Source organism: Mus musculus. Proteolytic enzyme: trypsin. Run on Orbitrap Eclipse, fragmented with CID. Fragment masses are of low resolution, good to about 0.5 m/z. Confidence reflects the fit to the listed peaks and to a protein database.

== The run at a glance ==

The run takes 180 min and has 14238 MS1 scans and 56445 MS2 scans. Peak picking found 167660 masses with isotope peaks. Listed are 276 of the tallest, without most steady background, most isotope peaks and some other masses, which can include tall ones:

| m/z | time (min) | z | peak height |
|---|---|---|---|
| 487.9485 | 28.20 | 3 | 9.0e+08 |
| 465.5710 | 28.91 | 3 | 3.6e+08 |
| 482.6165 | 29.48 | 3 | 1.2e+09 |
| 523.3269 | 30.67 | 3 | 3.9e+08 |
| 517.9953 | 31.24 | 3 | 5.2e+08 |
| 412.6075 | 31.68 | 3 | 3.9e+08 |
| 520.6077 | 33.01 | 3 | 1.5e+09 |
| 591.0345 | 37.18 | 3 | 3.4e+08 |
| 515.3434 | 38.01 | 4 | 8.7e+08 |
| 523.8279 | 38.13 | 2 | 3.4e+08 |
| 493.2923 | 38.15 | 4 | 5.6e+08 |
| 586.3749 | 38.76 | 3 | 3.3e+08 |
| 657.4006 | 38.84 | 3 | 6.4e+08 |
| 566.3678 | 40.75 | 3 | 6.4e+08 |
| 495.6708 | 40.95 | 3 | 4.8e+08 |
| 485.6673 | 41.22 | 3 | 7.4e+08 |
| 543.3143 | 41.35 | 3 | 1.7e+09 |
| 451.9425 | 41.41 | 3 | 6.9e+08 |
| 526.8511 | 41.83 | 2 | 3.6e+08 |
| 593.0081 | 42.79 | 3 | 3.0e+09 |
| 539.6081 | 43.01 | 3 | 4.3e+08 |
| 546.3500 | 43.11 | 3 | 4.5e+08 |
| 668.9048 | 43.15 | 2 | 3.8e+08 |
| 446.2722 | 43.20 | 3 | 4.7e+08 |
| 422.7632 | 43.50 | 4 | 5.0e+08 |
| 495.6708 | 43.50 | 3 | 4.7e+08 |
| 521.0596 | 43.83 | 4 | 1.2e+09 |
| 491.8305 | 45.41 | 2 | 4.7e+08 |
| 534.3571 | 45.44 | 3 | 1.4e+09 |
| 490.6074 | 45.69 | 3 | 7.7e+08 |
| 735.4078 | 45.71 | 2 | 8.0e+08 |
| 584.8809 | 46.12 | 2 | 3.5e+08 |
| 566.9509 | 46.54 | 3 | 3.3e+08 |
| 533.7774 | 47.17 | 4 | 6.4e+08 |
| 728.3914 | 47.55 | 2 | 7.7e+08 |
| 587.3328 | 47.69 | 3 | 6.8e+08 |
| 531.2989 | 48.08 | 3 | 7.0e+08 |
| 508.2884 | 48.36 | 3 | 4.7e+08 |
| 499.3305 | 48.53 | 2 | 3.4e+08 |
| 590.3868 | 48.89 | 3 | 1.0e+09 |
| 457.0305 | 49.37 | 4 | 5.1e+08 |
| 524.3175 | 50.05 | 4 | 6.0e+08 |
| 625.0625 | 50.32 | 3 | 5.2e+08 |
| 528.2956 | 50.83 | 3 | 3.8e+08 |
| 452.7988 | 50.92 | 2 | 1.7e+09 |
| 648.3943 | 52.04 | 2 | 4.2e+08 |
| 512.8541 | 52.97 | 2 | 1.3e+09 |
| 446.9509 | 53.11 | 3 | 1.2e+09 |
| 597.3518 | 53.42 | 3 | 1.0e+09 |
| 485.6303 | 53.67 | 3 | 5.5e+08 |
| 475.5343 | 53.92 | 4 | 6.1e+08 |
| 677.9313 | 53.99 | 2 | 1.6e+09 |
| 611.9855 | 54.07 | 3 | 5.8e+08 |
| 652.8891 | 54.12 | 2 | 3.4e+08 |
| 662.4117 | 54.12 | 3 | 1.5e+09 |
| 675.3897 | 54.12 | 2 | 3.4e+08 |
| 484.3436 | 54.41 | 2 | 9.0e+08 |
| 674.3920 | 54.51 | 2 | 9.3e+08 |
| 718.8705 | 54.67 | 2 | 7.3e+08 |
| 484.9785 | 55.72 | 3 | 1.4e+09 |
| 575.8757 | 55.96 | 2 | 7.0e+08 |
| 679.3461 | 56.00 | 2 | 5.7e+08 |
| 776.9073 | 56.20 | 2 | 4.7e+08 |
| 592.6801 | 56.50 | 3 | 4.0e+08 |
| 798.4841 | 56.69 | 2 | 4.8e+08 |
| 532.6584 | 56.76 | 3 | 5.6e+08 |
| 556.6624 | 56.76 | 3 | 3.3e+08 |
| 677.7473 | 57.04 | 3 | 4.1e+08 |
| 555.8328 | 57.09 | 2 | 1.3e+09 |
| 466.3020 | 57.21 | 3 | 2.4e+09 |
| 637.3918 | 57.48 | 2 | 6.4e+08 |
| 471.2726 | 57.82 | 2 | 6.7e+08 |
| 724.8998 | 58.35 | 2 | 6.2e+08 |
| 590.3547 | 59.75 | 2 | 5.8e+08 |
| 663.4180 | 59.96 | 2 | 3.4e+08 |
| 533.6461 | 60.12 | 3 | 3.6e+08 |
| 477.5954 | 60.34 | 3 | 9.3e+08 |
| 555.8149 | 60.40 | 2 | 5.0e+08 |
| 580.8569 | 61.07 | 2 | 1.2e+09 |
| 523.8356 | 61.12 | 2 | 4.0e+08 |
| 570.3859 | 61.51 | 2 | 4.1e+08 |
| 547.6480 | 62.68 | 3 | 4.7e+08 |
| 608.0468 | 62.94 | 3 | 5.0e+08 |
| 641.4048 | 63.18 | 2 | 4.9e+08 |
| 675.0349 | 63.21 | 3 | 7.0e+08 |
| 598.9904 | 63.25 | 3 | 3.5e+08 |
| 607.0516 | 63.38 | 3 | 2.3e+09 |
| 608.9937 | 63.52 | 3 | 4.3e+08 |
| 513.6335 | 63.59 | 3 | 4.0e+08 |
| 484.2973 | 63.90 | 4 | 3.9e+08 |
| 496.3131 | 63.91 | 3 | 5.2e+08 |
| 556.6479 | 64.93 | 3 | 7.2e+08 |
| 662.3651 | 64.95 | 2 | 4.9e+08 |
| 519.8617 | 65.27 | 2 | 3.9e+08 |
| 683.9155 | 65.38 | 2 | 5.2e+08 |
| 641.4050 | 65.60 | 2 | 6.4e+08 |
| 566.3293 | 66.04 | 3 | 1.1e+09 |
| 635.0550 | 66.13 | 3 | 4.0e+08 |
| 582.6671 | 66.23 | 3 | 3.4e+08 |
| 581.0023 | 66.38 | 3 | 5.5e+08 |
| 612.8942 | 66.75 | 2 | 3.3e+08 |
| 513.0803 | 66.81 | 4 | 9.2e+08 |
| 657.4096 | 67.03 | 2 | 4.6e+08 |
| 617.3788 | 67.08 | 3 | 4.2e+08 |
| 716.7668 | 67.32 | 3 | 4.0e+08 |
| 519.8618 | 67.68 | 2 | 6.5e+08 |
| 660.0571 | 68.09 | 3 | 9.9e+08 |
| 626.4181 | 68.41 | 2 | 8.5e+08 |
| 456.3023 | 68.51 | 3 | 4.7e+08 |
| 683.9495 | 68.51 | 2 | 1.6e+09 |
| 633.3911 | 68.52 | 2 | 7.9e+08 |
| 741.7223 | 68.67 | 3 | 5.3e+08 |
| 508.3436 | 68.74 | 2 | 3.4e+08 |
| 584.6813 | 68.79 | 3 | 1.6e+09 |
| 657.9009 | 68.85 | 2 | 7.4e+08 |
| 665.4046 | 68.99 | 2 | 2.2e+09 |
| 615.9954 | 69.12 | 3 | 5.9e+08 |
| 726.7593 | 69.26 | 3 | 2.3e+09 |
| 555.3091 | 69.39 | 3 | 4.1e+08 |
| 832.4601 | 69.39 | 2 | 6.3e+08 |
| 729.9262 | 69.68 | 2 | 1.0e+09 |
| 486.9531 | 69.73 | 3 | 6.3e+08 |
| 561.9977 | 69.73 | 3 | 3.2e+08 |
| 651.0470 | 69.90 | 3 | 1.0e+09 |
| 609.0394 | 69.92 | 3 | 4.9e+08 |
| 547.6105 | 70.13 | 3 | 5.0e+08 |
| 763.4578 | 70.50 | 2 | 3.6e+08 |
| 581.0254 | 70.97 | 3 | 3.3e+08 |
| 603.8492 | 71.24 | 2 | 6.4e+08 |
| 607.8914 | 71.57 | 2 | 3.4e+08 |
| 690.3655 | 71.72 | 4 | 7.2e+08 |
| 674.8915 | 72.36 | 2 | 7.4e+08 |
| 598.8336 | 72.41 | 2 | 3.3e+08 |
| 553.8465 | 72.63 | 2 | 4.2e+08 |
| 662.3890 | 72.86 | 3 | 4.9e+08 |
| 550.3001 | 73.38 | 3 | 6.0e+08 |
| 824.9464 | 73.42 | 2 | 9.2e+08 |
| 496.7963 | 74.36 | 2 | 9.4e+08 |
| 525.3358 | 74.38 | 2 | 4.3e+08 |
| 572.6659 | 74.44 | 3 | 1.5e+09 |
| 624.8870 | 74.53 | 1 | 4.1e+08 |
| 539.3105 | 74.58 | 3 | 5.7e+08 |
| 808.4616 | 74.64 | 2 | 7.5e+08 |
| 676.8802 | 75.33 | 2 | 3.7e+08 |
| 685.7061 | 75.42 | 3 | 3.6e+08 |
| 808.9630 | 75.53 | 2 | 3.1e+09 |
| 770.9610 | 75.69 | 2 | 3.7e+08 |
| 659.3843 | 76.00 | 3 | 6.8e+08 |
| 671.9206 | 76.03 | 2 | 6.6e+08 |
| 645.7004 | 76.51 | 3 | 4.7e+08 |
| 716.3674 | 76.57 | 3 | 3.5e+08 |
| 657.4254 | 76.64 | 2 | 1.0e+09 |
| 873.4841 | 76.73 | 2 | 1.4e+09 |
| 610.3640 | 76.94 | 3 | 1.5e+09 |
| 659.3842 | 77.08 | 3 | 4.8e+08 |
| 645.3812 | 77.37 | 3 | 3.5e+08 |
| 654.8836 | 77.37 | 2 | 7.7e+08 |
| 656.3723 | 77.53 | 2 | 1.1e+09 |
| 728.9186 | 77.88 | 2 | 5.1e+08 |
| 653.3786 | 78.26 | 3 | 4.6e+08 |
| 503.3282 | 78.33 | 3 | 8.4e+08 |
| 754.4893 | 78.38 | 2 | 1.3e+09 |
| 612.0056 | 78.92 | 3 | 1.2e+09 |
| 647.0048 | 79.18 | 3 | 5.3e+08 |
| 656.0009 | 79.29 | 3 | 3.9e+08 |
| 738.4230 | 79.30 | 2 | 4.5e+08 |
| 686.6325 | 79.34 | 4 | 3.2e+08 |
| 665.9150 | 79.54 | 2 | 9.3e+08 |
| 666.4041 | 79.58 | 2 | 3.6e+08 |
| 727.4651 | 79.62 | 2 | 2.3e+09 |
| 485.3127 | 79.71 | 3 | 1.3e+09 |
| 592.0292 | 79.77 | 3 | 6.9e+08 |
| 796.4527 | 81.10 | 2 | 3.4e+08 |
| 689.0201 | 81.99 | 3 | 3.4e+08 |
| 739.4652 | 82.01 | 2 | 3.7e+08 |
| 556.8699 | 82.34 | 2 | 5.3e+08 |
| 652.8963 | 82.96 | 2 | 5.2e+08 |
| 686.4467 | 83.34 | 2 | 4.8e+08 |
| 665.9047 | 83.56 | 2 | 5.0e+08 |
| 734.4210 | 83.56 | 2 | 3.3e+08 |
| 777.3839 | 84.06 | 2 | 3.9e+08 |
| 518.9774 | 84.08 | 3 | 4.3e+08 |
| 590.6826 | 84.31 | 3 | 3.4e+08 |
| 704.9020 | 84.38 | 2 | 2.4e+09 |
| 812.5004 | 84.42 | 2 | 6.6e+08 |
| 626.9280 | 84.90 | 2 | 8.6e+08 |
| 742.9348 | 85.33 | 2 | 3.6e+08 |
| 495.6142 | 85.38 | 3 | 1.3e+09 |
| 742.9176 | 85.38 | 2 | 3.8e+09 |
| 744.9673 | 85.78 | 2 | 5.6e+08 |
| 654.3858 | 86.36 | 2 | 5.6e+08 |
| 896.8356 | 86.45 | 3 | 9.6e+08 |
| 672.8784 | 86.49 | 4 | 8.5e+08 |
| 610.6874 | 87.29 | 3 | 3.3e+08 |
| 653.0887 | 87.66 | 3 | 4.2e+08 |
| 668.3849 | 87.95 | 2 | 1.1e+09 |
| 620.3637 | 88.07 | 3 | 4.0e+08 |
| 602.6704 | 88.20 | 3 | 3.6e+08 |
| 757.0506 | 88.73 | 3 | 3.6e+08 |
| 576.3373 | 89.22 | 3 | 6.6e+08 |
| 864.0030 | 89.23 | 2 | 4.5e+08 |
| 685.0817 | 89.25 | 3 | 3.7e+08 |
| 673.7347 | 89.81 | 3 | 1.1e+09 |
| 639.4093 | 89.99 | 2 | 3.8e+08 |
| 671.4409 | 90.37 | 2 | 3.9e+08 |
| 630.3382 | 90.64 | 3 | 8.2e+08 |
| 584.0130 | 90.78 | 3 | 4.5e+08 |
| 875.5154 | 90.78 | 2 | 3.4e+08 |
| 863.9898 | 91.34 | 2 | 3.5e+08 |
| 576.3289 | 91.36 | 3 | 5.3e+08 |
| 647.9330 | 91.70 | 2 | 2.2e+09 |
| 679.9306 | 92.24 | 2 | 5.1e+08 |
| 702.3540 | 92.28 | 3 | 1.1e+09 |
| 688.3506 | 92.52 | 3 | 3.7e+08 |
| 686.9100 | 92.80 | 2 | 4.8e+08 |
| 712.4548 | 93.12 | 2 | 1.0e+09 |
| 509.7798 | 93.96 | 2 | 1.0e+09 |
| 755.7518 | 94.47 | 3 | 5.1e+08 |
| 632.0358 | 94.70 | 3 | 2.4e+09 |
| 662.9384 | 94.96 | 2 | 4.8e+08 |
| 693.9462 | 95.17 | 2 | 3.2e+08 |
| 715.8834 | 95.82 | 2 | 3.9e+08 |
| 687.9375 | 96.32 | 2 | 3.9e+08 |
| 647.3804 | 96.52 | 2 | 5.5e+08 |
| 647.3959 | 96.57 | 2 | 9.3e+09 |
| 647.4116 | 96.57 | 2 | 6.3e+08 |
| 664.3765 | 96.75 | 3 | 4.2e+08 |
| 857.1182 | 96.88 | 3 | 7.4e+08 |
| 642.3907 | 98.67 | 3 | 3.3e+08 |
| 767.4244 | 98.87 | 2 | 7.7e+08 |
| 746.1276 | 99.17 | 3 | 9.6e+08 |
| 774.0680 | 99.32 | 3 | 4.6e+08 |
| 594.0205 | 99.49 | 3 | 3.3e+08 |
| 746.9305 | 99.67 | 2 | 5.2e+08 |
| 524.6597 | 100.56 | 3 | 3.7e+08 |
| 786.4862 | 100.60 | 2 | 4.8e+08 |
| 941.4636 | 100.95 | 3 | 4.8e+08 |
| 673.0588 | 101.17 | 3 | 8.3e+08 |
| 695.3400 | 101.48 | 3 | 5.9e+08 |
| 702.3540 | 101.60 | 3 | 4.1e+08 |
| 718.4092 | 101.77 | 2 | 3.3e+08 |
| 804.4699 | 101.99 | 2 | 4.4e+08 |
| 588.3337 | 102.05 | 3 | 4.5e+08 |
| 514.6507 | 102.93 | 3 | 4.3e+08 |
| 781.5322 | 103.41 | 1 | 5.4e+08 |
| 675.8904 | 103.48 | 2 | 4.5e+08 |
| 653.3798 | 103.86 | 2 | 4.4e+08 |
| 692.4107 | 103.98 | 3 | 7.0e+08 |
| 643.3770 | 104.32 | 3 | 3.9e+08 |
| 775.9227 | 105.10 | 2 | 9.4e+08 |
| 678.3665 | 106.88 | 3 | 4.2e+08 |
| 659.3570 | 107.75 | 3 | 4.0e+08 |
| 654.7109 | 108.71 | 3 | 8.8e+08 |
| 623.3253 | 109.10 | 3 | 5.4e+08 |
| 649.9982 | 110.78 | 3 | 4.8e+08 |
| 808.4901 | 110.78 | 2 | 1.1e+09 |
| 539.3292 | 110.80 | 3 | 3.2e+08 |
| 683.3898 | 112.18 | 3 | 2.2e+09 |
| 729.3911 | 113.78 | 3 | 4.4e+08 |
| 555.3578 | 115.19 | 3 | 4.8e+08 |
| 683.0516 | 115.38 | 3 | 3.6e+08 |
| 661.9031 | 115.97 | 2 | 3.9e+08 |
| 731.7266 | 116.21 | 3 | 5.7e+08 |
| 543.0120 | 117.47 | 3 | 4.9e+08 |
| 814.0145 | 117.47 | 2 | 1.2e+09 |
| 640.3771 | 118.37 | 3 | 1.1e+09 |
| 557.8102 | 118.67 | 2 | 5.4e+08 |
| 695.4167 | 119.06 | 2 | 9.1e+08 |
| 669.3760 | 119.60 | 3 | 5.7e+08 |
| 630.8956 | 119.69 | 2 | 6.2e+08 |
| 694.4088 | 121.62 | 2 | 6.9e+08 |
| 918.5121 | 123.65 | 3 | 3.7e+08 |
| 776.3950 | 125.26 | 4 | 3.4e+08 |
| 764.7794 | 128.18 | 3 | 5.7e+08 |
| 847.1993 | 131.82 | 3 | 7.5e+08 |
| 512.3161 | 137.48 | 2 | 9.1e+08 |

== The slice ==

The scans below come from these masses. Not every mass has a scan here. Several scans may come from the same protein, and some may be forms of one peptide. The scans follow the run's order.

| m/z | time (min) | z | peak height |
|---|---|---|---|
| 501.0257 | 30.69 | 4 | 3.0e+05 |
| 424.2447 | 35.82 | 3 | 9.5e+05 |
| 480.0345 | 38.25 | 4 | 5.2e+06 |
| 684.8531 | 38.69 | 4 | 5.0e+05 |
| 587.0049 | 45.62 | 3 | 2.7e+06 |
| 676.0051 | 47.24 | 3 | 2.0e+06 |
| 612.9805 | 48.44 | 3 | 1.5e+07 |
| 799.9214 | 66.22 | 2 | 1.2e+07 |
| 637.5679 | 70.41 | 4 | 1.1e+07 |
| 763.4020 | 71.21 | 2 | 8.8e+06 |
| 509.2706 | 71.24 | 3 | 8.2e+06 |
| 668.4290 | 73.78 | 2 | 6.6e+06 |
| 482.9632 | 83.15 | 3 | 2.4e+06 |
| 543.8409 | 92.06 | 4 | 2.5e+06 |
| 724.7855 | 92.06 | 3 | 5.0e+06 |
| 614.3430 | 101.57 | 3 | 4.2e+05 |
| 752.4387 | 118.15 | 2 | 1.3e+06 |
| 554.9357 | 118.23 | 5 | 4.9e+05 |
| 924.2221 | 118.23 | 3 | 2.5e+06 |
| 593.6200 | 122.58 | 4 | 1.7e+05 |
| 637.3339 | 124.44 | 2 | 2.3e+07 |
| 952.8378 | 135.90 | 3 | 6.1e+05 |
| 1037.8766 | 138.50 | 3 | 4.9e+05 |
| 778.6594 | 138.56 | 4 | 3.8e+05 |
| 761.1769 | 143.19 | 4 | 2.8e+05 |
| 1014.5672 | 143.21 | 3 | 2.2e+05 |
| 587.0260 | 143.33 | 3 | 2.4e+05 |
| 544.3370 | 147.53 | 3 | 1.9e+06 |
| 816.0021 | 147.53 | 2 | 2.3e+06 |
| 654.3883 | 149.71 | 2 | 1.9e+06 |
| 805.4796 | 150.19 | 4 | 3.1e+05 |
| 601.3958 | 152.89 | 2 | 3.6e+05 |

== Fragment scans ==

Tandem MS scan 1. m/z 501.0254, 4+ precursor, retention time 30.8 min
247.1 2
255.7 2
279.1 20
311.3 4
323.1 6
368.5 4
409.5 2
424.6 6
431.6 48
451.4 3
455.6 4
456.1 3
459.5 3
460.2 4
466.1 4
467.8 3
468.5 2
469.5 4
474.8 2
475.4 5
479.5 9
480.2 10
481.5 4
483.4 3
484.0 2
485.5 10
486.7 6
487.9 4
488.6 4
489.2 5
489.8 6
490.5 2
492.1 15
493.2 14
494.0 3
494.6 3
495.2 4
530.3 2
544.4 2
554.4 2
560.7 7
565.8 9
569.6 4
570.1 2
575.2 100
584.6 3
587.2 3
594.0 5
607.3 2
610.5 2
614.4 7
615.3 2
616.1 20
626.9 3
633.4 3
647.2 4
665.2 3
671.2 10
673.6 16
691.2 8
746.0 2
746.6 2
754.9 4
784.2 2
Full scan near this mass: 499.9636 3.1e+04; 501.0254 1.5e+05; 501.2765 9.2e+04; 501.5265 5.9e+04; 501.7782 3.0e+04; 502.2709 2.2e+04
Peaks accounted for: nothing assigned
Assignment: no reliable match

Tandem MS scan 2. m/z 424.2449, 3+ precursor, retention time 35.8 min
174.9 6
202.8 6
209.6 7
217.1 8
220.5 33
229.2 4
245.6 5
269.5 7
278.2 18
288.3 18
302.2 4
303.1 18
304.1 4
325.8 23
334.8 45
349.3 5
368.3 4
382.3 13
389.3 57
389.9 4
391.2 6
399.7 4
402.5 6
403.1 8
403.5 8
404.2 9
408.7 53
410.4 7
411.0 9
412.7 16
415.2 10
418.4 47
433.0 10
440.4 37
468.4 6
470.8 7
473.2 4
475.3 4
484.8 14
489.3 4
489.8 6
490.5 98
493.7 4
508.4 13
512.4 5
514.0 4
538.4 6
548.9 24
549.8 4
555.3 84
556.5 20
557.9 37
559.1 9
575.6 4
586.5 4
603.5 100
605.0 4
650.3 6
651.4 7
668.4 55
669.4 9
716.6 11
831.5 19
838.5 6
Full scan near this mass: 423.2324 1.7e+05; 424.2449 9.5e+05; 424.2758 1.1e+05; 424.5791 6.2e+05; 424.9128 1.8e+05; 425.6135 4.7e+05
Peaks accounted for:
- 303.1: y2 +QR
- 440.4: y3 +H
- 555.3: y4 +D
- 278.2: y4++
- 668.4: y5 +L
- 334.8: y5++
- 391.2: y6++ +L
- 838.5: y7 +G
- 490.5: b2 +(+304.21)-QG
- 603.5: b3 +L
- 716.6: b4 +L
- 831.5: b5 +D
- 484.8: b6++ +H
- 548.9: b7++ +Q
- 325.8: y5-H2O++
- 382.3: y6-H2O++
- 411.0: y7-H2O++
- 586.5: b3-NH3
- 418.4: p-H2O+++
- 556.5: y4 iso1
- 669.4: y5 iso1
Assignment: (+304.21)-QGLLDHQR (99%)
Protein: Zinc finger protein 37 (Zfp37, P17141)

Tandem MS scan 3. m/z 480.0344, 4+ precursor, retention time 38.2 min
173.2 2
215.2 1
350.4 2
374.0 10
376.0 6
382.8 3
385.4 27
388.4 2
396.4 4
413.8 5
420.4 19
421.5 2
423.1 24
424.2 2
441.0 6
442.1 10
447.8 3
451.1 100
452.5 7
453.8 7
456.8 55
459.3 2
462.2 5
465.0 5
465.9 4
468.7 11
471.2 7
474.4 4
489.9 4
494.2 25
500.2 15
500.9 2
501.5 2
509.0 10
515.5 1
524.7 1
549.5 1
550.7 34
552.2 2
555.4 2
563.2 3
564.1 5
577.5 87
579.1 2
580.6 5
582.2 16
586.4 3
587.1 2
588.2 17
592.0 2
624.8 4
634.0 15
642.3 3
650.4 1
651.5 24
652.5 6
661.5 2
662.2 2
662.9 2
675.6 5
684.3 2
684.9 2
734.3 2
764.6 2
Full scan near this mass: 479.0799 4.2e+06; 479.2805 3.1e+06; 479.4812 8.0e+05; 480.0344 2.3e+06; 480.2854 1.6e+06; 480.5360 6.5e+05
Peaks accounted for: nothing assigned
Assignment: unknown

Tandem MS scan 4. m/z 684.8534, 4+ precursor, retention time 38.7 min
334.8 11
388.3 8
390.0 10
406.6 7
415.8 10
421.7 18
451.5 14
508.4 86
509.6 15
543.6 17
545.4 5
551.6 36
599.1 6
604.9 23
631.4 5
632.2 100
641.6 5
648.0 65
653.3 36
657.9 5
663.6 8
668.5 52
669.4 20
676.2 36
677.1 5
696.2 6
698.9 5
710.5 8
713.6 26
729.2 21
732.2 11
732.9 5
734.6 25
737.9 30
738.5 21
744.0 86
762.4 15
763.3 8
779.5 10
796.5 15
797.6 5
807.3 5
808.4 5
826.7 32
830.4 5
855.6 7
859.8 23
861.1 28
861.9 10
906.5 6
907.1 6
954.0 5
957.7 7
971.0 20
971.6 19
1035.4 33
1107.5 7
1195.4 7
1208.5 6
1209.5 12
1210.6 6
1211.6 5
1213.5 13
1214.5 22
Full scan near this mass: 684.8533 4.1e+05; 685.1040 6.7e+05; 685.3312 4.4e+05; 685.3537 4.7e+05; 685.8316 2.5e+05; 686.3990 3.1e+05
Peaks accounted for:
- 451.5: y1 +K(+304.21)
- 508.4: y2 +G
- 668.5: y3 +C(+57.02)
- 334.8: y3++
- 796.5: y4 +Q
- 1214.5: y7 +EC(+57.02)E
- 737.9: y9++ +PY
- 954.0: y10++ +K(+304.21)
- 732.2: y13+++ +TGE
- 830.4: b5
- 415.8: b5++
- 632.2: b6++ +K(+304.21)
- 762.4: b8++ +PY
- 826.7: b9++ +E
- 551.6: b9+++
- 906.5: b10++ +C(+57.02)
- 604.9: b10+++
- 971.0: b11++ +E
- 648.0: b11+++
- 1035.4: b12++ +Q
- 744.0: b13+++ +C(+57.02)
- 779.5: y4-NH3
- 543.6: b2 or y6++
- 509.6: y2 iso1
- 669.4: y3 iso1
- 797.6: y4 iso1
Assignment: (+304.21)-THTGEK(+304.21)PYEC(+57.02)EQC(+57.02)GK(+304.21) (99%)
Protein: Zinc finger protein 37 (Zfp37, P17141) (or a close relative)

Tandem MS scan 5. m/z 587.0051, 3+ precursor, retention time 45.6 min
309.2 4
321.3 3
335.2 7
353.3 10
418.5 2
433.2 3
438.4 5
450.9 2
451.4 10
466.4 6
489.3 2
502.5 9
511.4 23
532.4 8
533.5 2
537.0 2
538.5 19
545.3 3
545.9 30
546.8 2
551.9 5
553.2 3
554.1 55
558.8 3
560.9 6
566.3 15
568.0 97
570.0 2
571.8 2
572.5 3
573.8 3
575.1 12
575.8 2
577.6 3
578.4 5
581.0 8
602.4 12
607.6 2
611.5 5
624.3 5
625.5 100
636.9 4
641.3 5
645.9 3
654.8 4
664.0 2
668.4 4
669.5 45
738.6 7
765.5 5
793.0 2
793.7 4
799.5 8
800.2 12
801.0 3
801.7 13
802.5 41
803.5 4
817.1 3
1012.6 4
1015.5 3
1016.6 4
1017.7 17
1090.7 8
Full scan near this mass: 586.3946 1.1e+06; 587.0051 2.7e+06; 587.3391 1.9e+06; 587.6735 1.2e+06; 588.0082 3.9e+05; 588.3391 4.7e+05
Peaks accounted for:
- 451.4: y1 +K(+304.21)
- 538.5: y2 +S
- 625.5: y3 +S
- 738.6: y4 +I
- 1090.7: y8
- 545.9: y8++
- 532.4: b2 +(+304.21)-QV
- 669.5: b3 +H
- 335.2: b3++
- 511.4: b7++
- 568.0: b8++ +I
- 611.5: b9++ +S
- 502.5: b7-H2O++
- 602.4: b9-H2O++
- 533.5: b2 iso1
Assignment: (+304.21)-QVHPD(-18.01)TGISSK(+304.21) (60%); or (+304.21)-QVHPDT(-18.01)GISSK(+304.21) (25%); or something unlisted (15%)
Positional isomers that this scan does not fully resolve.
Protein: Histone H2B type 1-C/E/G (H2bc4, Q6ZWY9) (or a close relative)

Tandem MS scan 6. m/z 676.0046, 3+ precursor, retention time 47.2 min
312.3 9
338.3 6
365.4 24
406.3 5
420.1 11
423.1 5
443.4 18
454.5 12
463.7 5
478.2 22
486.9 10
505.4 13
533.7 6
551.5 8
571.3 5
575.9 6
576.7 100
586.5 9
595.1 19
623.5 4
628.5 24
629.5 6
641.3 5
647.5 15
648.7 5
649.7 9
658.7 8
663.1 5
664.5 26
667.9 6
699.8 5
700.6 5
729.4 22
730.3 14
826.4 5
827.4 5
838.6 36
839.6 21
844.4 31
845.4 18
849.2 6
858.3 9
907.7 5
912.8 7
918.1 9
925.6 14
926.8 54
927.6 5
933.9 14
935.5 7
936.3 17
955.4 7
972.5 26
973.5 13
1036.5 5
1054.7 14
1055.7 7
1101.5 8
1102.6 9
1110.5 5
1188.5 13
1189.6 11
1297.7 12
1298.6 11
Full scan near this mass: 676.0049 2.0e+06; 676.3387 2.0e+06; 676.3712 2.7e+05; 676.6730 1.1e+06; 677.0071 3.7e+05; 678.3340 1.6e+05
Peaks accounted for:
- 312.3: y2 +HR
- 443.4: y3 +M
- 571.3: y4 +Q
- 628.5: y5 +G
- 729.4: y6 +T
- 365.4: y6++
- 844.4: y7 +D
- 972.5: y8 +Q
- 486.9: y8++
- 1101.5: y9 +E
- 551.5: y9++
- 1188.5: y10 +S
- 595.1: y10++
- 406.3: b1 +(+304.21)-T
- 505.4: b2 +V
- 838.6: b5 +AVY
- 925.6: b6 +S
- 1054.7: b7 +E
- 1297.7: b9 +QD
- 649.7: b9++
- 699.8: b10++ +T
- 858.3: b13++ +GQM
- 926.8: b14++ +H
- 826.4: y7-H2O
- 827.4: y7-NH3
- 1036.5: b7-H2O
- 647.5: a4
- 629.5: y5 iso1
- 839.6: b5 iso1
- 845.4: y7 iso1
- 973.5: y8 iso1
- 1055.7: b7 iso1
- 1189.6: y10 iso1
- 1298.6: b9 iso1
Assignment: (+304.21)-TVAVYSEQDTGQMHR (99%)
Protein: Pyruvate carboxylase, mitochondrial (Pc, Q05920)

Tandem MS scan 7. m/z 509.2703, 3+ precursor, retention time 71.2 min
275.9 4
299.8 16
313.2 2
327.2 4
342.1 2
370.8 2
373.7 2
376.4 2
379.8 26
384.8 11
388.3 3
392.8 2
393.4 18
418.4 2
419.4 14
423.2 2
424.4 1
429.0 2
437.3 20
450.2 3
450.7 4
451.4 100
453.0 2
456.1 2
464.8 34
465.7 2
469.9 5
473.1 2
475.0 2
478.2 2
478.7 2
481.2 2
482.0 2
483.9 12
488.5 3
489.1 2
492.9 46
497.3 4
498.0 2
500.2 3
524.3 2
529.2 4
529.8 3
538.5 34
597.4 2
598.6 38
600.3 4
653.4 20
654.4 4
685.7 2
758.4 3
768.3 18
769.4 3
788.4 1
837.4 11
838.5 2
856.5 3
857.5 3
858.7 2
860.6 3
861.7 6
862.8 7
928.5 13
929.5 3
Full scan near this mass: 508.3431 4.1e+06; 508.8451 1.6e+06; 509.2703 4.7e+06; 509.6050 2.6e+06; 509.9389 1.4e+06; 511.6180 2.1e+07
Peaks accounted for:
- 451.4: y1 +K(+304.21)
- 598.6: y2 +F
- 299.8: y2++
- 758.4: y3 +C(+57.02)
- 379.8: y3++
- 437.3: y4++ +D
- 419.4: b1 +(+304.21)-N
- 653.4: b3 +SF
- 768.3: b4 +D
- 384.8: b4++
- 928.5: b5 +C(+57.02)
- 464.8: b5++
- 538.5: b6++ +F
- 654.4: b3 iso1
- 769.4: b4 iso1
- 929.5: b5 iso1
Assignment: (+304.21)-NSFDC(+57.02)FK(+304.21) (98%)
Protein: Electrogenic aspartate/glutamate antiporter SLC25A12, mitochondrial (Slc25a12, Q8BH59) (or a close relative)

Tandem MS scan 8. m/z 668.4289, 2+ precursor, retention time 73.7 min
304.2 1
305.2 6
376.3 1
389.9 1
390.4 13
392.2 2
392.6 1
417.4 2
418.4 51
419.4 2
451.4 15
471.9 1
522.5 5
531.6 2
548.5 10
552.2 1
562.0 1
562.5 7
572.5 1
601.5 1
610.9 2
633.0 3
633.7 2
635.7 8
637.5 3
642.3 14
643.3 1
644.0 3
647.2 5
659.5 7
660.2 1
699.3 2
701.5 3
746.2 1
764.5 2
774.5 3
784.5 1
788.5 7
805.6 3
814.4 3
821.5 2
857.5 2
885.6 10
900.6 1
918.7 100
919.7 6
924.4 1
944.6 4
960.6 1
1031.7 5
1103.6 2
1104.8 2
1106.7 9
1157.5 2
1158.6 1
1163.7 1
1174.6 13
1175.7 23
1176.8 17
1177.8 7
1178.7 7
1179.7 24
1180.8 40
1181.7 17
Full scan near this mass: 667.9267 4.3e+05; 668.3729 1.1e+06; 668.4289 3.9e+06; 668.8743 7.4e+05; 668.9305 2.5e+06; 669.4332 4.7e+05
Peaks accounted for:
- 451.4: y1 +K(+304.21)
- 522.5: y2 +A
- 635.7: y3 +L
- 764.5: y4 +E
- 918.7: y6 +PG
- 418.4: b1 +(+304.21)-L
- 701.5: b4 +PGE
- 814.4: b5 +L
- 885.6: b6 +A
- 390.4: a1
- 659.5: p-H2O++
- 419.4: b1 iso1
- 919.7: y6 iso1
Assignment: (+304.21)-LPGELAK(+304.21) (99%)
Protein: Histone H2B type 1-C/E/G (H2bc4, Q6ZWY9) (or a close relative)

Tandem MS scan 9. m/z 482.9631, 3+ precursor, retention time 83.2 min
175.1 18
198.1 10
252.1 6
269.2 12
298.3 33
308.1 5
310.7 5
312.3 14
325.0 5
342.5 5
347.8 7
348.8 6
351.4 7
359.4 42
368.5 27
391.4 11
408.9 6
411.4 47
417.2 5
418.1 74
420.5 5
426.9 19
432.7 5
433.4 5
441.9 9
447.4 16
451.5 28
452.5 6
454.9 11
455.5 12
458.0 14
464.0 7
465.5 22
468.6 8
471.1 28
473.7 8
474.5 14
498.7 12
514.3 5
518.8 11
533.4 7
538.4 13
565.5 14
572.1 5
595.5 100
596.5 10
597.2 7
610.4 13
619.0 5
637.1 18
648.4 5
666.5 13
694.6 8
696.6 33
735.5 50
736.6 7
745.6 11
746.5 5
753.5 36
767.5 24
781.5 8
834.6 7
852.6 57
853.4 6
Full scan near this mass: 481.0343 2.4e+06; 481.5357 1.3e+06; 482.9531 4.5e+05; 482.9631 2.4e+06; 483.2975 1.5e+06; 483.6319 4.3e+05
Peaks accounted for:
- 175.1: y1 +R
- 312.3: y2 +H
- 411.4: y3 +V
- 595.5: y5 +IA
- 298.3: y5++
- 694.6: y6 +V
- 347.8: y6++
- 781.5: y7 +S
- 391.4: y7++
- 441.9: y8++ +T
- 565.5: b2 +(+304.21)-LF
- 666.5: b3 +T
- 753.5: b4 +S
- 852.6: b5 +V
- 426.9: b5++
- 518.8: b7++ +IA
- 637.1: b9++ +VH
- 648.4: b3-H2O
- 735.5: b4-H2O
- 834.6: b5-H2O
- 474.5: b6-H2O++
- 418.1: b5-H2O++ or b1
- 596.5: y5 iso1
- 736.6: b4-H2O iso1
- 853.4: b5 iso1
Assignment: (+304.21)-LFTSVIAVHR (99%)
Protein: BBSome complex member BBS5 (Bbs5, Q9CZQ9)

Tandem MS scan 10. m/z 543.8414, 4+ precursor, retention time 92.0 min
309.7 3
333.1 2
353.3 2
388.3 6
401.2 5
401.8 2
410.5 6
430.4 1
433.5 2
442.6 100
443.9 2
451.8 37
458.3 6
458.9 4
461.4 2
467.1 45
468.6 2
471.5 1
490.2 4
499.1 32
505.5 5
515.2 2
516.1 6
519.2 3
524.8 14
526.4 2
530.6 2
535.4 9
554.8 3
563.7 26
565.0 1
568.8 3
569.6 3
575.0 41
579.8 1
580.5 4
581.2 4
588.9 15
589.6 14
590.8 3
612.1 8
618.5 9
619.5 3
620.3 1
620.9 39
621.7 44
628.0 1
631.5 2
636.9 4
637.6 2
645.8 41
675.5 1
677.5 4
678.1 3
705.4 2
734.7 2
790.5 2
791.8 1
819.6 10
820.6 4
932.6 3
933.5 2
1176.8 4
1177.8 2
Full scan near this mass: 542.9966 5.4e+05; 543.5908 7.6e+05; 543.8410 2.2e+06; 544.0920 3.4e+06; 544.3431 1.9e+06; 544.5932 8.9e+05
Peaks accounted for:
- 442.6: y2++ +K(+304.21)K(+304.21)
- 499.1: y3++ +I
- 563.7: y4++ +E
- 620.9: y5++ +D
- 505.5: b2 +(+304.21)-SL
- 618.5: b3 +L
- 705.4: b4 +S
- 819.6: b5 +N
- 410.5: b5++
- 932.6: b6 +L
- 467.1: b6++
- 1176.8: b8 +DE
- 645.8: b9++ +I
- 612.1: y5-H2O++
- 588.9: b8++ or y10-H2O+++
- 619.5: b3 iso1
- 820.6: b5 iso1
- 933.5: b6 iso1
- 1177.8: b8 iso1
Assignment: (+304.21)-SLLSNLDEIK(+304.21)K(+304.21) (99%)
Protein: Programmed cell death 6-interacting protein (Pdcd6ip, Q9WU78)

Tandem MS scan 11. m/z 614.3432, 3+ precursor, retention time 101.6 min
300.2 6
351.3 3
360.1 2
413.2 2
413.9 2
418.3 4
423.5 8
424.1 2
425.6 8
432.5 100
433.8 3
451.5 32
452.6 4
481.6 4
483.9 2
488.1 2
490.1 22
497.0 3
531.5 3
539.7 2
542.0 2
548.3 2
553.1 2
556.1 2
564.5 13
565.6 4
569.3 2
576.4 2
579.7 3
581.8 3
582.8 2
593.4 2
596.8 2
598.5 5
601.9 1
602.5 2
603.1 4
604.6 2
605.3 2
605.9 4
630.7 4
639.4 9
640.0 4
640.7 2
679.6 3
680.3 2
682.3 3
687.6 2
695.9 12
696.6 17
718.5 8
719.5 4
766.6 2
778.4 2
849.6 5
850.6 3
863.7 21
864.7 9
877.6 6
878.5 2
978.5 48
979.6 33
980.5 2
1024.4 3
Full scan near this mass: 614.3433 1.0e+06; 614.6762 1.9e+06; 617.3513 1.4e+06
Peaks accounted for:
- 451.5: y1 +K(+304.21)
- 564.5: y2 +L
- 679.6: y3 +D
- 766.6: y4 +S
- 863.7: y5 +P
- 432.5: y5++
- 497.0: y6++ +E
- 418.3: b1 +(+304.21)-I
- 718.5: b3 +WN
- 849.6: b4 +M
- 978.5: b5 +E
- 490.1: b5++
- 639.4: b8++ +PSD
- 695.9: b9++ +L
- 423.5: y5-H2O++
- 452.6: y1 iso1
- 565.6: y2 iso1
- 719.5: b3 iso1
- 850.6: b4 iso1
- 864.7: y5 iso1
- 979.6: b5 iso1
Assignment: (+304.21)-IWNMEPSDLK(+304.21) (99%)
Protein: Glycogen phosphorylase, liver form (Pygl, Q9ET01)

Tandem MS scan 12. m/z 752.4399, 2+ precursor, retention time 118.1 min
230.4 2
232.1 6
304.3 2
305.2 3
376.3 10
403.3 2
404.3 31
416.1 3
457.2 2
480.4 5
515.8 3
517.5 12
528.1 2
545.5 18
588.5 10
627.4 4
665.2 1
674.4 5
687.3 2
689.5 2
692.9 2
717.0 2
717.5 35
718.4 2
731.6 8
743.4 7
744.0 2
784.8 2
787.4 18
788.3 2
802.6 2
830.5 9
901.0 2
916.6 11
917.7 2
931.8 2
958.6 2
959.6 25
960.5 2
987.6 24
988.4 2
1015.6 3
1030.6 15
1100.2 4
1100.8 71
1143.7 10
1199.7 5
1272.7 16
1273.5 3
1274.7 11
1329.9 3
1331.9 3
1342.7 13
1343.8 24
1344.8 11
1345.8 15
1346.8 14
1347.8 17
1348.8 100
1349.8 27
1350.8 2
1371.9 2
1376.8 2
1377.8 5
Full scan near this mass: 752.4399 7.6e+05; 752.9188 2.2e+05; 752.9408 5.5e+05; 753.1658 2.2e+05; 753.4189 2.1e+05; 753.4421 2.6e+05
Peaks accounted for:
- 232.1: y2 +GR
- 545.5: y5 +ALE
- 674.4: y6 +E
- 787.4: y7 +L
- 916.6: y8 +E
- 987.6: y9 +A
- 1100.8: y10 +L
- 404.3: b1 +(+304.21)-V
- 517.5: b2 +L
- 588.5: b3 +A
- 717.5: b4 +E
- 830.5: b5 +L
- 959.6: b6 +E
- 1030.6: b7 +A
- 1143.7: b8 +L
- 1272.7: b9 +E
- 1329.9: b10 +G
- 376.3: a1
- 689.5: a4
- 743.4: p-H2O++
- 718.4: b4 iso1
- 788.3: y7 iso1
- 917.7: y8 iso1
- 960.5: b6 iso1
- 988.4: y9 iso1
- 1273.5: b9 iso1
Assignment: (+304.21)-VLAELEALEGR (99%)
Protein: Phosphoenolpyruvate carboxykinase [GTP], mitochondrial (Pck2, Q8BH04)

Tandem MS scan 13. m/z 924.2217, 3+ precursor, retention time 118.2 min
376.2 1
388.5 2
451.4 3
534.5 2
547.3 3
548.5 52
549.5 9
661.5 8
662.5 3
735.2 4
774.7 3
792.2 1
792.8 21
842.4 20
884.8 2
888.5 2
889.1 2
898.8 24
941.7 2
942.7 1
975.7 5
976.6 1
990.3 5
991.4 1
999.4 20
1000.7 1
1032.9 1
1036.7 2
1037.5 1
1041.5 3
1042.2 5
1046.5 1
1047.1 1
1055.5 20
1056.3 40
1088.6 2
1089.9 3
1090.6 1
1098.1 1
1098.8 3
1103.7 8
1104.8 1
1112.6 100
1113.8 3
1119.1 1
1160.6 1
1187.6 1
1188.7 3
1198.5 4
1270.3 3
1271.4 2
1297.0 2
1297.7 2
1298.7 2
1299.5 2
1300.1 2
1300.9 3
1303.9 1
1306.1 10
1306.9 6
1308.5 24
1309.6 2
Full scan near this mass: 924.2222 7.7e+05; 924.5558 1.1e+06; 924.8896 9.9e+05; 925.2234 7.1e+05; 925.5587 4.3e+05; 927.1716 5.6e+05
Peaks accounted for:
- 451.4: y1 +K(+304.21)
- 548.5: y2 +P
- 661.5: y3 +I
- 774.7: y4 +L
- 975.7: y6 +SN
- 1088.6: y7 +L
- 1198.5: y17++
- 1036.7: b8
- 735.2: b9++ +K(+304.21)
- 792.8: b10++ +D
- 842.4: b11++ +V
- 898.8: b12++ +L
- 999.4: b14++ +SN
- 1055.5: b15++ +L
- 1112.6: b16++ +I
- 990.3: b14-H2O++
- 549.5: y2 iso1
- 662.5: y3 iso1
- 976.6: y6 iso1
- 1037.5: b8 iso1
Assignment: (+304.21)-ASASSTNLK(+304.21)DVLSNLIPK(+304.21) (99%)
Protein: Citrate synthase, mitochondrial (Cs, Q9CZU6)

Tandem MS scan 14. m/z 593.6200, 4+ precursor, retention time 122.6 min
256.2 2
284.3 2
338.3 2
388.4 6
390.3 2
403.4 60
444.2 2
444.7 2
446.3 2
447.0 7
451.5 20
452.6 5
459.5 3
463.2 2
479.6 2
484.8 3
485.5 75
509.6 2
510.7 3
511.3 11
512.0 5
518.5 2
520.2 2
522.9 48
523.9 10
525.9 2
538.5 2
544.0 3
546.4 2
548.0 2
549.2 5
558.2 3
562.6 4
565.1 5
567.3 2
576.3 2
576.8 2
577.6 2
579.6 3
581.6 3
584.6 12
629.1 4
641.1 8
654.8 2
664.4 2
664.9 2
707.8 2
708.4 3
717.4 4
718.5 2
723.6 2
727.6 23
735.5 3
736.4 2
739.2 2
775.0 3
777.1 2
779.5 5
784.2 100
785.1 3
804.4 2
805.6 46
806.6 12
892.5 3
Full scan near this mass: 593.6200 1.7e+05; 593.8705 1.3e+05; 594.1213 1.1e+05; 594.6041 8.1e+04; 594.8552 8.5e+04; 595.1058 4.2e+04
Peaks accounted for:
- 451.5: y1 +K(+304.21)
- 708.4: y3 +WA
- 805.6: y4 +P
- 403.4: y4++
- 779.5: b4
- 892.5: b5 +I
- 511.3: b6++ +E
- 727.6: b7++ +K(+304.21)
- 784.2: b8++ +L
- 452.6: y1 iso1
- 806.6: y4 iso1
Assignment: (+304.21)-IFVDIEK(+304.21)LPWAK(+304.21) (99%)
Protein: Glycogen phosphorylase, liver form (Pygl, Q9ET01)

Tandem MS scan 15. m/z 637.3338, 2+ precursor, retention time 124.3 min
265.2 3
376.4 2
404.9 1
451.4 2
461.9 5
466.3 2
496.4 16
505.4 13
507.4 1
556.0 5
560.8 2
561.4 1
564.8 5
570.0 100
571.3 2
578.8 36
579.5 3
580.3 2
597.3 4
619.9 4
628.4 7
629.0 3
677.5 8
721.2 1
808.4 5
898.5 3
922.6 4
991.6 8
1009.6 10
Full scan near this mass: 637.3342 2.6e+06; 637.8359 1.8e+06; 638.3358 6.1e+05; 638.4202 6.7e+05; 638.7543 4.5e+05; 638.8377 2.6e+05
Peaks accounted for:
- 265.2: y2 +FV
- 466.3: y4 +NS
- 597.3: y5 +M
- 898.5: y8 +MGI
- 677.5: b4
- 808.4: b5 +M
- 922.6: b6 +N
- 1009.6: b7 +S
- 991.6: b7-H2O
- 628.4: p-H2O++
Assignment: (+304.21)-AMGIMNSFV (99%)
Protein: Histone H2B type 1-C/E/G (H2bc4, Q6ZWY9) (or a close relative)

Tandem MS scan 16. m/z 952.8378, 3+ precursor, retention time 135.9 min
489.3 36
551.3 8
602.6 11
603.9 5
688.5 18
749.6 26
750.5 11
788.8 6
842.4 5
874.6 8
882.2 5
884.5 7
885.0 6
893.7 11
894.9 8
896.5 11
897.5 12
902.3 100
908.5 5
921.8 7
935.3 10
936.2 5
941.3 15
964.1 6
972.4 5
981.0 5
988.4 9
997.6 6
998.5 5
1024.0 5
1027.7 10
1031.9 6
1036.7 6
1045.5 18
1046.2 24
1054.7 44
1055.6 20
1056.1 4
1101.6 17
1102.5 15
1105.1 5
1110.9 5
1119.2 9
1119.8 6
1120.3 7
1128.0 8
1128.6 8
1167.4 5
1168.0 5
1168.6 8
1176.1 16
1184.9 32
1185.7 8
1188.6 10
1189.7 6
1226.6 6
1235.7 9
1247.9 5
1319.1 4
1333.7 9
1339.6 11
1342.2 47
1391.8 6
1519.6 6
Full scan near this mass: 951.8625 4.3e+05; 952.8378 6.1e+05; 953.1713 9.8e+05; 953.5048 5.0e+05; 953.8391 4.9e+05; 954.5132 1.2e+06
Peaks accounted for:
- 489.3: y4
- 602.6: y5 +I
- 749.6: y6 +F
- 896.5: y7 +F
- 997.6: y8 +T
- 935.3: y17++
- 688.5: b4
- 874.6: b5 +W
- 988.4: b6 +N
- 1101.6: b7 +L
- 1188.6: b8 +S
- 788.8: b12++
- 902.3: b14++ +NL
- 981.0: b16++ +GT
- 1128.6: b18++ +FF
- 1184.9: b19++ +I
- 1036.7: y9-H2O
- 1045.5: b17-H2O++
- 1119.2: b18-H2O++
- 1054.7: y9 or b17++
- 750.5: y6 iso1
- 1189.7: b8 iso1
Assignment: (+304.21)-INGVWNLSSDQGNLGTFFITNVR (99%)
Protein: BBSome complex member BBS5 (Bbs5, Q9CZQ9)

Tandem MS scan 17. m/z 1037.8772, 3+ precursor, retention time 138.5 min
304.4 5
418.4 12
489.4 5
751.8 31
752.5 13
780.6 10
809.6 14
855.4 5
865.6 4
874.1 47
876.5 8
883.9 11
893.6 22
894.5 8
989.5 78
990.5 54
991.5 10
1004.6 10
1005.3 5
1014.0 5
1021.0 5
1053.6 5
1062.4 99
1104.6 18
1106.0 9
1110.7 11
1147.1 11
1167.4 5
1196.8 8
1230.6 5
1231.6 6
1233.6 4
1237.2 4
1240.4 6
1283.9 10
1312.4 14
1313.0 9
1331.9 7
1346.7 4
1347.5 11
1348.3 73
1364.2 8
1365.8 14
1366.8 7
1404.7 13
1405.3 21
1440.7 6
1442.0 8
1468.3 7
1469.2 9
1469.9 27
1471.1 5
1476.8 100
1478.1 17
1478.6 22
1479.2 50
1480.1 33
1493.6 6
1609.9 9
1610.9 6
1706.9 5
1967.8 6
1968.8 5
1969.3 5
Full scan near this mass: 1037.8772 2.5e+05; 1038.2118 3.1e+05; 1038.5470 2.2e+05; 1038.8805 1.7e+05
Peaks accounted for:
- 876.5: y8
- 989.5: y9 +L
- 1104.6: y10 +D
- 1233.6: y11 +E
- 1346.7: y12 +L
- 751.8: y13++ +R
- 809.6: y14++ +D
- 874.1: y15++ +E
- 1312.4: y23++
- 1347.5: y24++ +A
- 418.4: b1 +(+304.21)-I
- 489.4: b2 +A
- 780.6: b5 +GSF
- 893.6: b6 +L
- 1365.8: b10
- 1609.9: b12 +ED
- 883.9: b13++ +R
- 1004.6: b15++ +LE
- 1062.4: b16++ +D
- 1147.1: b18++ +LG
- 1196.8: b19++ +V
- 1404.7: b23++
- 1469.2: b24++ +E
- 1476.8: b11-H2O
- 1283.9: y22++ or b21++
- 894.5: b6 iso1
- 1366.8: b10 iso1
- 1610.9: b12 iso1
Assignment: (+304.21)-IAGSFLPFLDEDRLEDLGVSSLEER (99%)
Protein: Deoxynucleoside triphosphate triphosphohydrolase SAMHD1 (Samhd1, Q60710)

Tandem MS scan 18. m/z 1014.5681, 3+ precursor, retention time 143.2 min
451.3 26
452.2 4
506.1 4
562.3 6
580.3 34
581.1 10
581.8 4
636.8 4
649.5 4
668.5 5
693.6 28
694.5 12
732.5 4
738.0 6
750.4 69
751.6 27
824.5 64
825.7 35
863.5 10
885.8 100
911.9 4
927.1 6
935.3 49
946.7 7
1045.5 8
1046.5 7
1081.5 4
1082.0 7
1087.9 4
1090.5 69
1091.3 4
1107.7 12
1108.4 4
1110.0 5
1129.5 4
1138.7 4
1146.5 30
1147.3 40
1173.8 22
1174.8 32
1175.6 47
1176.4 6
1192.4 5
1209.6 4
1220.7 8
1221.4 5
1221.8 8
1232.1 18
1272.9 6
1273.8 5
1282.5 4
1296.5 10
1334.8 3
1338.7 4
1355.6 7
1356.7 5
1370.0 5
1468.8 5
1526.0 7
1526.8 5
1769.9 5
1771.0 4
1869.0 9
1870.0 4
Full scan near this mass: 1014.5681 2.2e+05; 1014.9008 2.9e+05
Peaks accounted for:
- 451.3: y1 +K(+304.21)
- 580.3: y2 +E
- 693.6: y3 +L
- 750.4: y4 +G
- 863.5: y5 +L
- 1173.8: y7 +YF
- 1272.9: y8 +V
- 636.8: y8++
- 824.5: b5
- 1107.7: b8 +PSV
- 1220.7: b9 +I
- 1334.8: b10 +N
- 1769.9: b14
- 885.8: b14++
- 1869.0: b15 +V
- 935.3: b15++
- 1090.5: b17++ +YF
- 1146.5: b18++ +L
- 1175.6: b19++ +G
- 1232.1: b20++ +L
- 1296.5: b21++ +E
- 562.3: y2-H2O
- 732.5: y4-H2O
- 738.0: b12-H2O++
- 452.2: y1 iso1
- 694.5: y3 iso1
- 751.6: y4 iso1
- 825.7: b5 iso1
- 1273.8: y8 iso1
- 1771.0: b14 iso1
- 1870.0: b15 iso1
Assignment: (+304.21)-SIYGVPSVINSANYVYFLGLEK(+304.21) (99%)
Protein: Geranylgeranyl pyrophosphate synthase (Ggps1, Q9WTN0)

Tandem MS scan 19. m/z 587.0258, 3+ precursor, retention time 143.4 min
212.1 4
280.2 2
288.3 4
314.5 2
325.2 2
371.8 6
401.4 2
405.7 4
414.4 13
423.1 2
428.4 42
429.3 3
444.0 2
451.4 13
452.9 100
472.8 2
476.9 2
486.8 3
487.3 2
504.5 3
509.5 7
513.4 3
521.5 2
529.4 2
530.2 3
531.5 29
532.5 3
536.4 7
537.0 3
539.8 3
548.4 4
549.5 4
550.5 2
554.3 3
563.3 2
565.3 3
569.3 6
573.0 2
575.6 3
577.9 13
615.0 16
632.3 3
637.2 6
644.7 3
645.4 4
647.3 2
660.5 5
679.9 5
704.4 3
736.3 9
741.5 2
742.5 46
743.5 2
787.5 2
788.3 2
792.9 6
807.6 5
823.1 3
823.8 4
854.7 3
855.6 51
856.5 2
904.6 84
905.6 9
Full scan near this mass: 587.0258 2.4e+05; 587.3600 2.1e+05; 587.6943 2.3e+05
Peaks accounted for:
- 288.3: y2 +LR
- 401.4: y3 +L
- 660.5: y5 +QM
- 807.6: y6 +F
- 904.6: y7 +P
- 452.9: y7++
- 509.5: y8++ +I
- 615.0: y10++ +PN
- 531.5: b2 +(+304.21)-LI
- 742.5: b4 +PN
- 855.6: b5 +I
- 428.4: b5++
- 736.3: b10++
- 743.5: b4 iso1
- 856.5: b5 iso1
- 905.6: y7 iso1
Assignment: (+304.21)-LIPNIPFQMLLR (99%)
Protein: Pyruvate carboxylase, mitochondrial (Pc, Q05920)

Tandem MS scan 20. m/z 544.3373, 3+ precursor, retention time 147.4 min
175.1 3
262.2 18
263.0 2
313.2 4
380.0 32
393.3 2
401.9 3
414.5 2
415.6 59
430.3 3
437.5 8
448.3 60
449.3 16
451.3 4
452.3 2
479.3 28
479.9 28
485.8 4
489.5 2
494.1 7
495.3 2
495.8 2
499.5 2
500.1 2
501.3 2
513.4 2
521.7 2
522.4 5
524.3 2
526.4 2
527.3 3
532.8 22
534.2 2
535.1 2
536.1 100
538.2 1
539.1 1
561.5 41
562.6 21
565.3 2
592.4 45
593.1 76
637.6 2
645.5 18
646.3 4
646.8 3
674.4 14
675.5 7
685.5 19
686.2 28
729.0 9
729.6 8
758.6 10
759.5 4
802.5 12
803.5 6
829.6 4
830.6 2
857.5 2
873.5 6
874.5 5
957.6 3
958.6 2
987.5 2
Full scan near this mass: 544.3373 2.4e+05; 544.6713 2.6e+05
Peaks accounted for:
- 175.1: y1 +R
- 262.2: y2 +S
- 448.3: y3 +W
- 561.5: y4 +I
- 674.4: y5 +L
- 802.5: y6 +Q
- 401.9: y6++
- 873.5: y7 +A
- 437.5: y7++
- 494.1: y8++ +L
- 645.5: b4
- 758.6: b5 +L
- 380.0: b5++
- 829.6: b6 +A
- 415.6: b6++
- 957.6: b7 +Q
- 479.3: b7++
- 536.1: b8++ +L
- 592.4: b9++ +I
- 685.5: b10++ +W
- 729.0: b11++ +S
- 430.3: y3-H2O
- 449.3: y3 iso1
- 646.3: b4 iso1
- 675.5: y5 iso1
- 759.5: b5 iso1
- 803.5: y6 iso1
- 830.6: b6 iso1
- 958.6: b7 iso1
Assignment: (+304.21)-ALGVLAQLIWSR (99%)
Protein: Citrate synthase, mitochondrial (Cs, Q9CZU6)

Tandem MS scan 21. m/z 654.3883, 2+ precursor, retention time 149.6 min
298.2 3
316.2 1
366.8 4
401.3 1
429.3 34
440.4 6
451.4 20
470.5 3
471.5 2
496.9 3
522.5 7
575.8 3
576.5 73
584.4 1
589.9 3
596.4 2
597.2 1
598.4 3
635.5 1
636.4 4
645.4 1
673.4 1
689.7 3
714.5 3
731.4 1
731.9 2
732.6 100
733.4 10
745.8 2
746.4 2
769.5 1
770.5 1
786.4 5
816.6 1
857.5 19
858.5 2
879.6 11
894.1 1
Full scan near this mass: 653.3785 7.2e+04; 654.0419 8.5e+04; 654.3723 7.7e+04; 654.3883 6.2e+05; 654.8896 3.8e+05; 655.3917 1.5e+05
Peaks accounted for:
- 451.4: y1 +K(+304.21)
- 522.5: y2 +A
- 732.6: y4 +PL
- 366.8: y4++
- 879.6: y5 +F
- 440.4: y5++
- 496.9: y6++ +L
- 589.9: y7++ +W
- 429.3: b3 +(+42.01)-SWL
- 576.5: b4 +F
- 786.4: b6 +PL
- 857.5: b7 +A
- 714.5: y4-H2O
- 298.2: b2-H2O
- 733.4: y4 iso1
- 858.5: b7 iso1
Assignment: (+42.01)-SWLFPLAK(+304.21) (99%)
Protein: Vacuolar protein sorting-associated protein 37A (Vps37a, Q8CHS8)

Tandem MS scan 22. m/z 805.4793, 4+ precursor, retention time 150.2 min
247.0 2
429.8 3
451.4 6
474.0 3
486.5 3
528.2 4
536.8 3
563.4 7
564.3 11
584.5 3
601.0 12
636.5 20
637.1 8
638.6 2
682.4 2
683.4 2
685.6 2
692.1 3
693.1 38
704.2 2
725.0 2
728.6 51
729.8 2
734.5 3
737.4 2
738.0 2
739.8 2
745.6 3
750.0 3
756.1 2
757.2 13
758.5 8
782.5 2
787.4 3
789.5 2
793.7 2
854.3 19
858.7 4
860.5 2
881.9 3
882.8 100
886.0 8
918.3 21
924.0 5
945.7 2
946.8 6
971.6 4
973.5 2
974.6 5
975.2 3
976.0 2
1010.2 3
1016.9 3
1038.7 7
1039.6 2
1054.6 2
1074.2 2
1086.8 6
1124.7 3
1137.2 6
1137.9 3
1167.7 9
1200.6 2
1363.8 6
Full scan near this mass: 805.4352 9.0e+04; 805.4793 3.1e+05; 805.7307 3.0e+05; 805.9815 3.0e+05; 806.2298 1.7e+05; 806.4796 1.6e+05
Peaks accounted for: nothing assigned
Assignment: unidentified

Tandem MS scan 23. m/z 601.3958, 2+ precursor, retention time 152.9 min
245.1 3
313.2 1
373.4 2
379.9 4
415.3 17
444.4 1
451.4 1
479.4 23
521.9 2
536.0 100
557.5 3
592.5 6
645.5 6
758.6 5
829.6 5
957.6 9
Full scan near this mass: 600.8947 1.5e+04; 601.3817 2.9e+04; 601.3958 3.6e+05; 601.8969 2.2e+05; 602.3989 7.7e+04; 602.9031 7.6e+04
Compared with scan 20, the neutral mass is about 429.21 Da lighter. The peaks in common include that scan's b4, b5, b6 and b7. Shifted by that mass: that scan's y5 to 245.1 (y2 here), y6 to 373.4 (y3 here), y7 to 444.4 (y4 here).
Peaks accounted for:
- 245.1: y2 +LI
- 373.4: y3 +Q
- 444.4: y4 +A
- 557.5: y5 +L
- 645.5: b4
- 758.6: b5 +L
- 829.6: b6 +A
- 957.6: b7 +Q
- 592.5: p-H2O++
Assignment: (+304.21)-ALGVLAQLI (99%)
Protein: Citrate synthase, mitochondrial (Cs, Q9CZU6)

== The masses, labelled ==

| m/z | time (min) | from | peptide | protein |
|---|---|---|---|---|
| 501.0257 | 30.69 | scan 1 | not assigned | - |
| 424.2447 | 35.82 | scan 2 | (+304.21)-QGLLDHQR | Zfp37 |
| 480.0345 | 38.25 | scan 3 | not assigned | - |
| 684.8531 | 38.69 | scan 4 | (+304.21)-THTGEK(+304.21)PYEC(+57.02)EQC(+57.02)GK(+304.21) | Zfp37 (or a close relative) |
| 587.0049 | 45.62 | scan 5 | (+304.21)-QVHPD(-18.01)TGISSK(+304.21) (site uncertain) | H2bc4 (or a close relative) |
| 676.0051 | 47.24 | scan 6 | (+304.21)-TVAVYSEQDTGQMHR | Pc |
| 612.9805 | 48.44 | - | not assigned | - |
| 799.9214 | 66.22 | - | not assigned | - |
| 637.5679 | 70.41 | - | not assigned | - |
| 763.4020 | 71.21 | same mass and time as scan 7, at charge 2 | (+304.21)-NSFDC(+57.02)FK(+304.21) | Slc25a12 (or a close relative) |
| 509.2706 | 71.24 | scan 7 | (+304.21)-NSFDC(+57.02)FK(+304.21) | Slc25a12 (or a close relative) |
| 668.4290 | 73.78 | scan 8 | (+304.21)-LPGELAK(+304.21) | H2bc4 (or a close relative) |
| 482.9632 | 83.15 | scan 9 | (+304.21)-LFTSVIAVHR | Bbs5 |
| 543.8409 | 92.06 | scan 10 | (+304.21)-SLLSNLDEIK(+304.21)K(+304.21) | Pdcd6ip |
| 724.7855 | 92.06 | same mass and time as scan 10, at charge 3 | (+304.21)-SLLSNLDEIK(+304.21)K(+304.21) | Pdcd6ip |
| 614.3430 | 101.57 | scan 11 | (+304.21)-IWNMEPSDLK(+304.21) | Pygl |
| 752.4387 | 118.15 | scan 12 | (+304.21)-VLAELEALEGR | Pck2 |
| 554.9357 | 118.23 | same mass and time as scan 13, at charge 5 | (+304.21)-ASASSTNLK(+304.21)DVLSNLIPK(+304.21) | Cs |
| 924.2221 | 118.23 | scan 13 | (+304.21)-ASASSTNLK(+304.21)DVLSNLIPK(+304.21) | Cs |
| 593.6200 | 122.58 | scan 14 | (+304.21)-IFVDIEK(+304.21)LPWAK(+304.21) | Pygl |
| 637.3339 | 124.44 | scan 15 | (+304.21)-AMGIMNSFV | H2bc4 (or a close relative) |
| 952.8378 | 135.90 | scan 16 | (+304.21)-INGVWNLSSDQGNLGTFFITNVR | Bbs5 |
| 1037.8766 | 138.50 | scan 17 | (+304.21)-IAGSFLPFLDEDRLEDLGVSSLEER | Samhd1 |
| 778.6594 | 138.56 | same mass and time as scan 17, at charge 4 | (+304.21)-IAGSFLPFLDEDRLEDLGVSSLEER | Samhd1 |
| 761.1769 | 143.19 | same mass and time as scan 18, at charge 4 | (+304.21)-SIYGVPSVINSANYVYFLGLEK(+304.21) | Ggps1 |
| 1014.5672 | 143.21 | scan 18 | (+304.21)-SIYGVPSVINSANYVYFLGLEK(+304.21) | Ggps1 |
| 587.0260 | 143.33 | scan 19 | (+304.21)-LIPNIPFQMLLR | Pc |
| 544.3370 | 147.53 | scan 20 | (+304.21)-ALGVLAQLIWSR | Cs |
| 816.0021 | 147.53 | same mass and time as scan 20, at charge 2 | (+304.21)-ALGVLAQLIWSR | Cs |
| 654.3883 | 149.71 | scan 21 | (+42.01)-SWLFPLAK(+304.21) | Vps37a |
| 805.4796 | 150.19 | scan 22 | not assigned | - |
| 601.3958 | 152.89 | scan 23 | (+304.21)-ALGVLAQLI | Cs |

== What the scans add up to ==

- Scans 2 and 4: 2 peptides of Zinc finger protein 37 (Zfp37, P17141). These scans cover residues 268-275 and 304-318 of its 594 residues. 1 of the peptides could also come from a close relative.
- Scans 5, 8 and 15: 3 peptides of Histone H2B type 1-C/E/G (H2bc4, Q6ZWY9). These scans cover residues 48-67 and 103-109 of its 126 residues. Each could also come from a close relative.
- Scans 6 and 19: 2 peptides of Pyruvate carboxylase, mitochondrial (Pc, Q05920). These scans cover residues 63-77 and 633-644 of its 1178 residues.
- Scans 9 and 16: 2 peptides of BBSome complex member BBS5 (Bbs5, Q9CZQ9). These scans cover residues 120-129 and 164-186 of its 341 residues.
- Scans 11 and 14: 2 peptides of Glycogen phosphorylase, liver form (Pygl, Q9ET01). These scans cover residues 353-364 and 825-834 of its 850 residues.
- Scans 13, 20 and 23: 3 peptides of Citrate synthase, mitochondrial (Cs, Q9CZU6). These scans cover residues 26-43 and 429-440 of its 464 residues.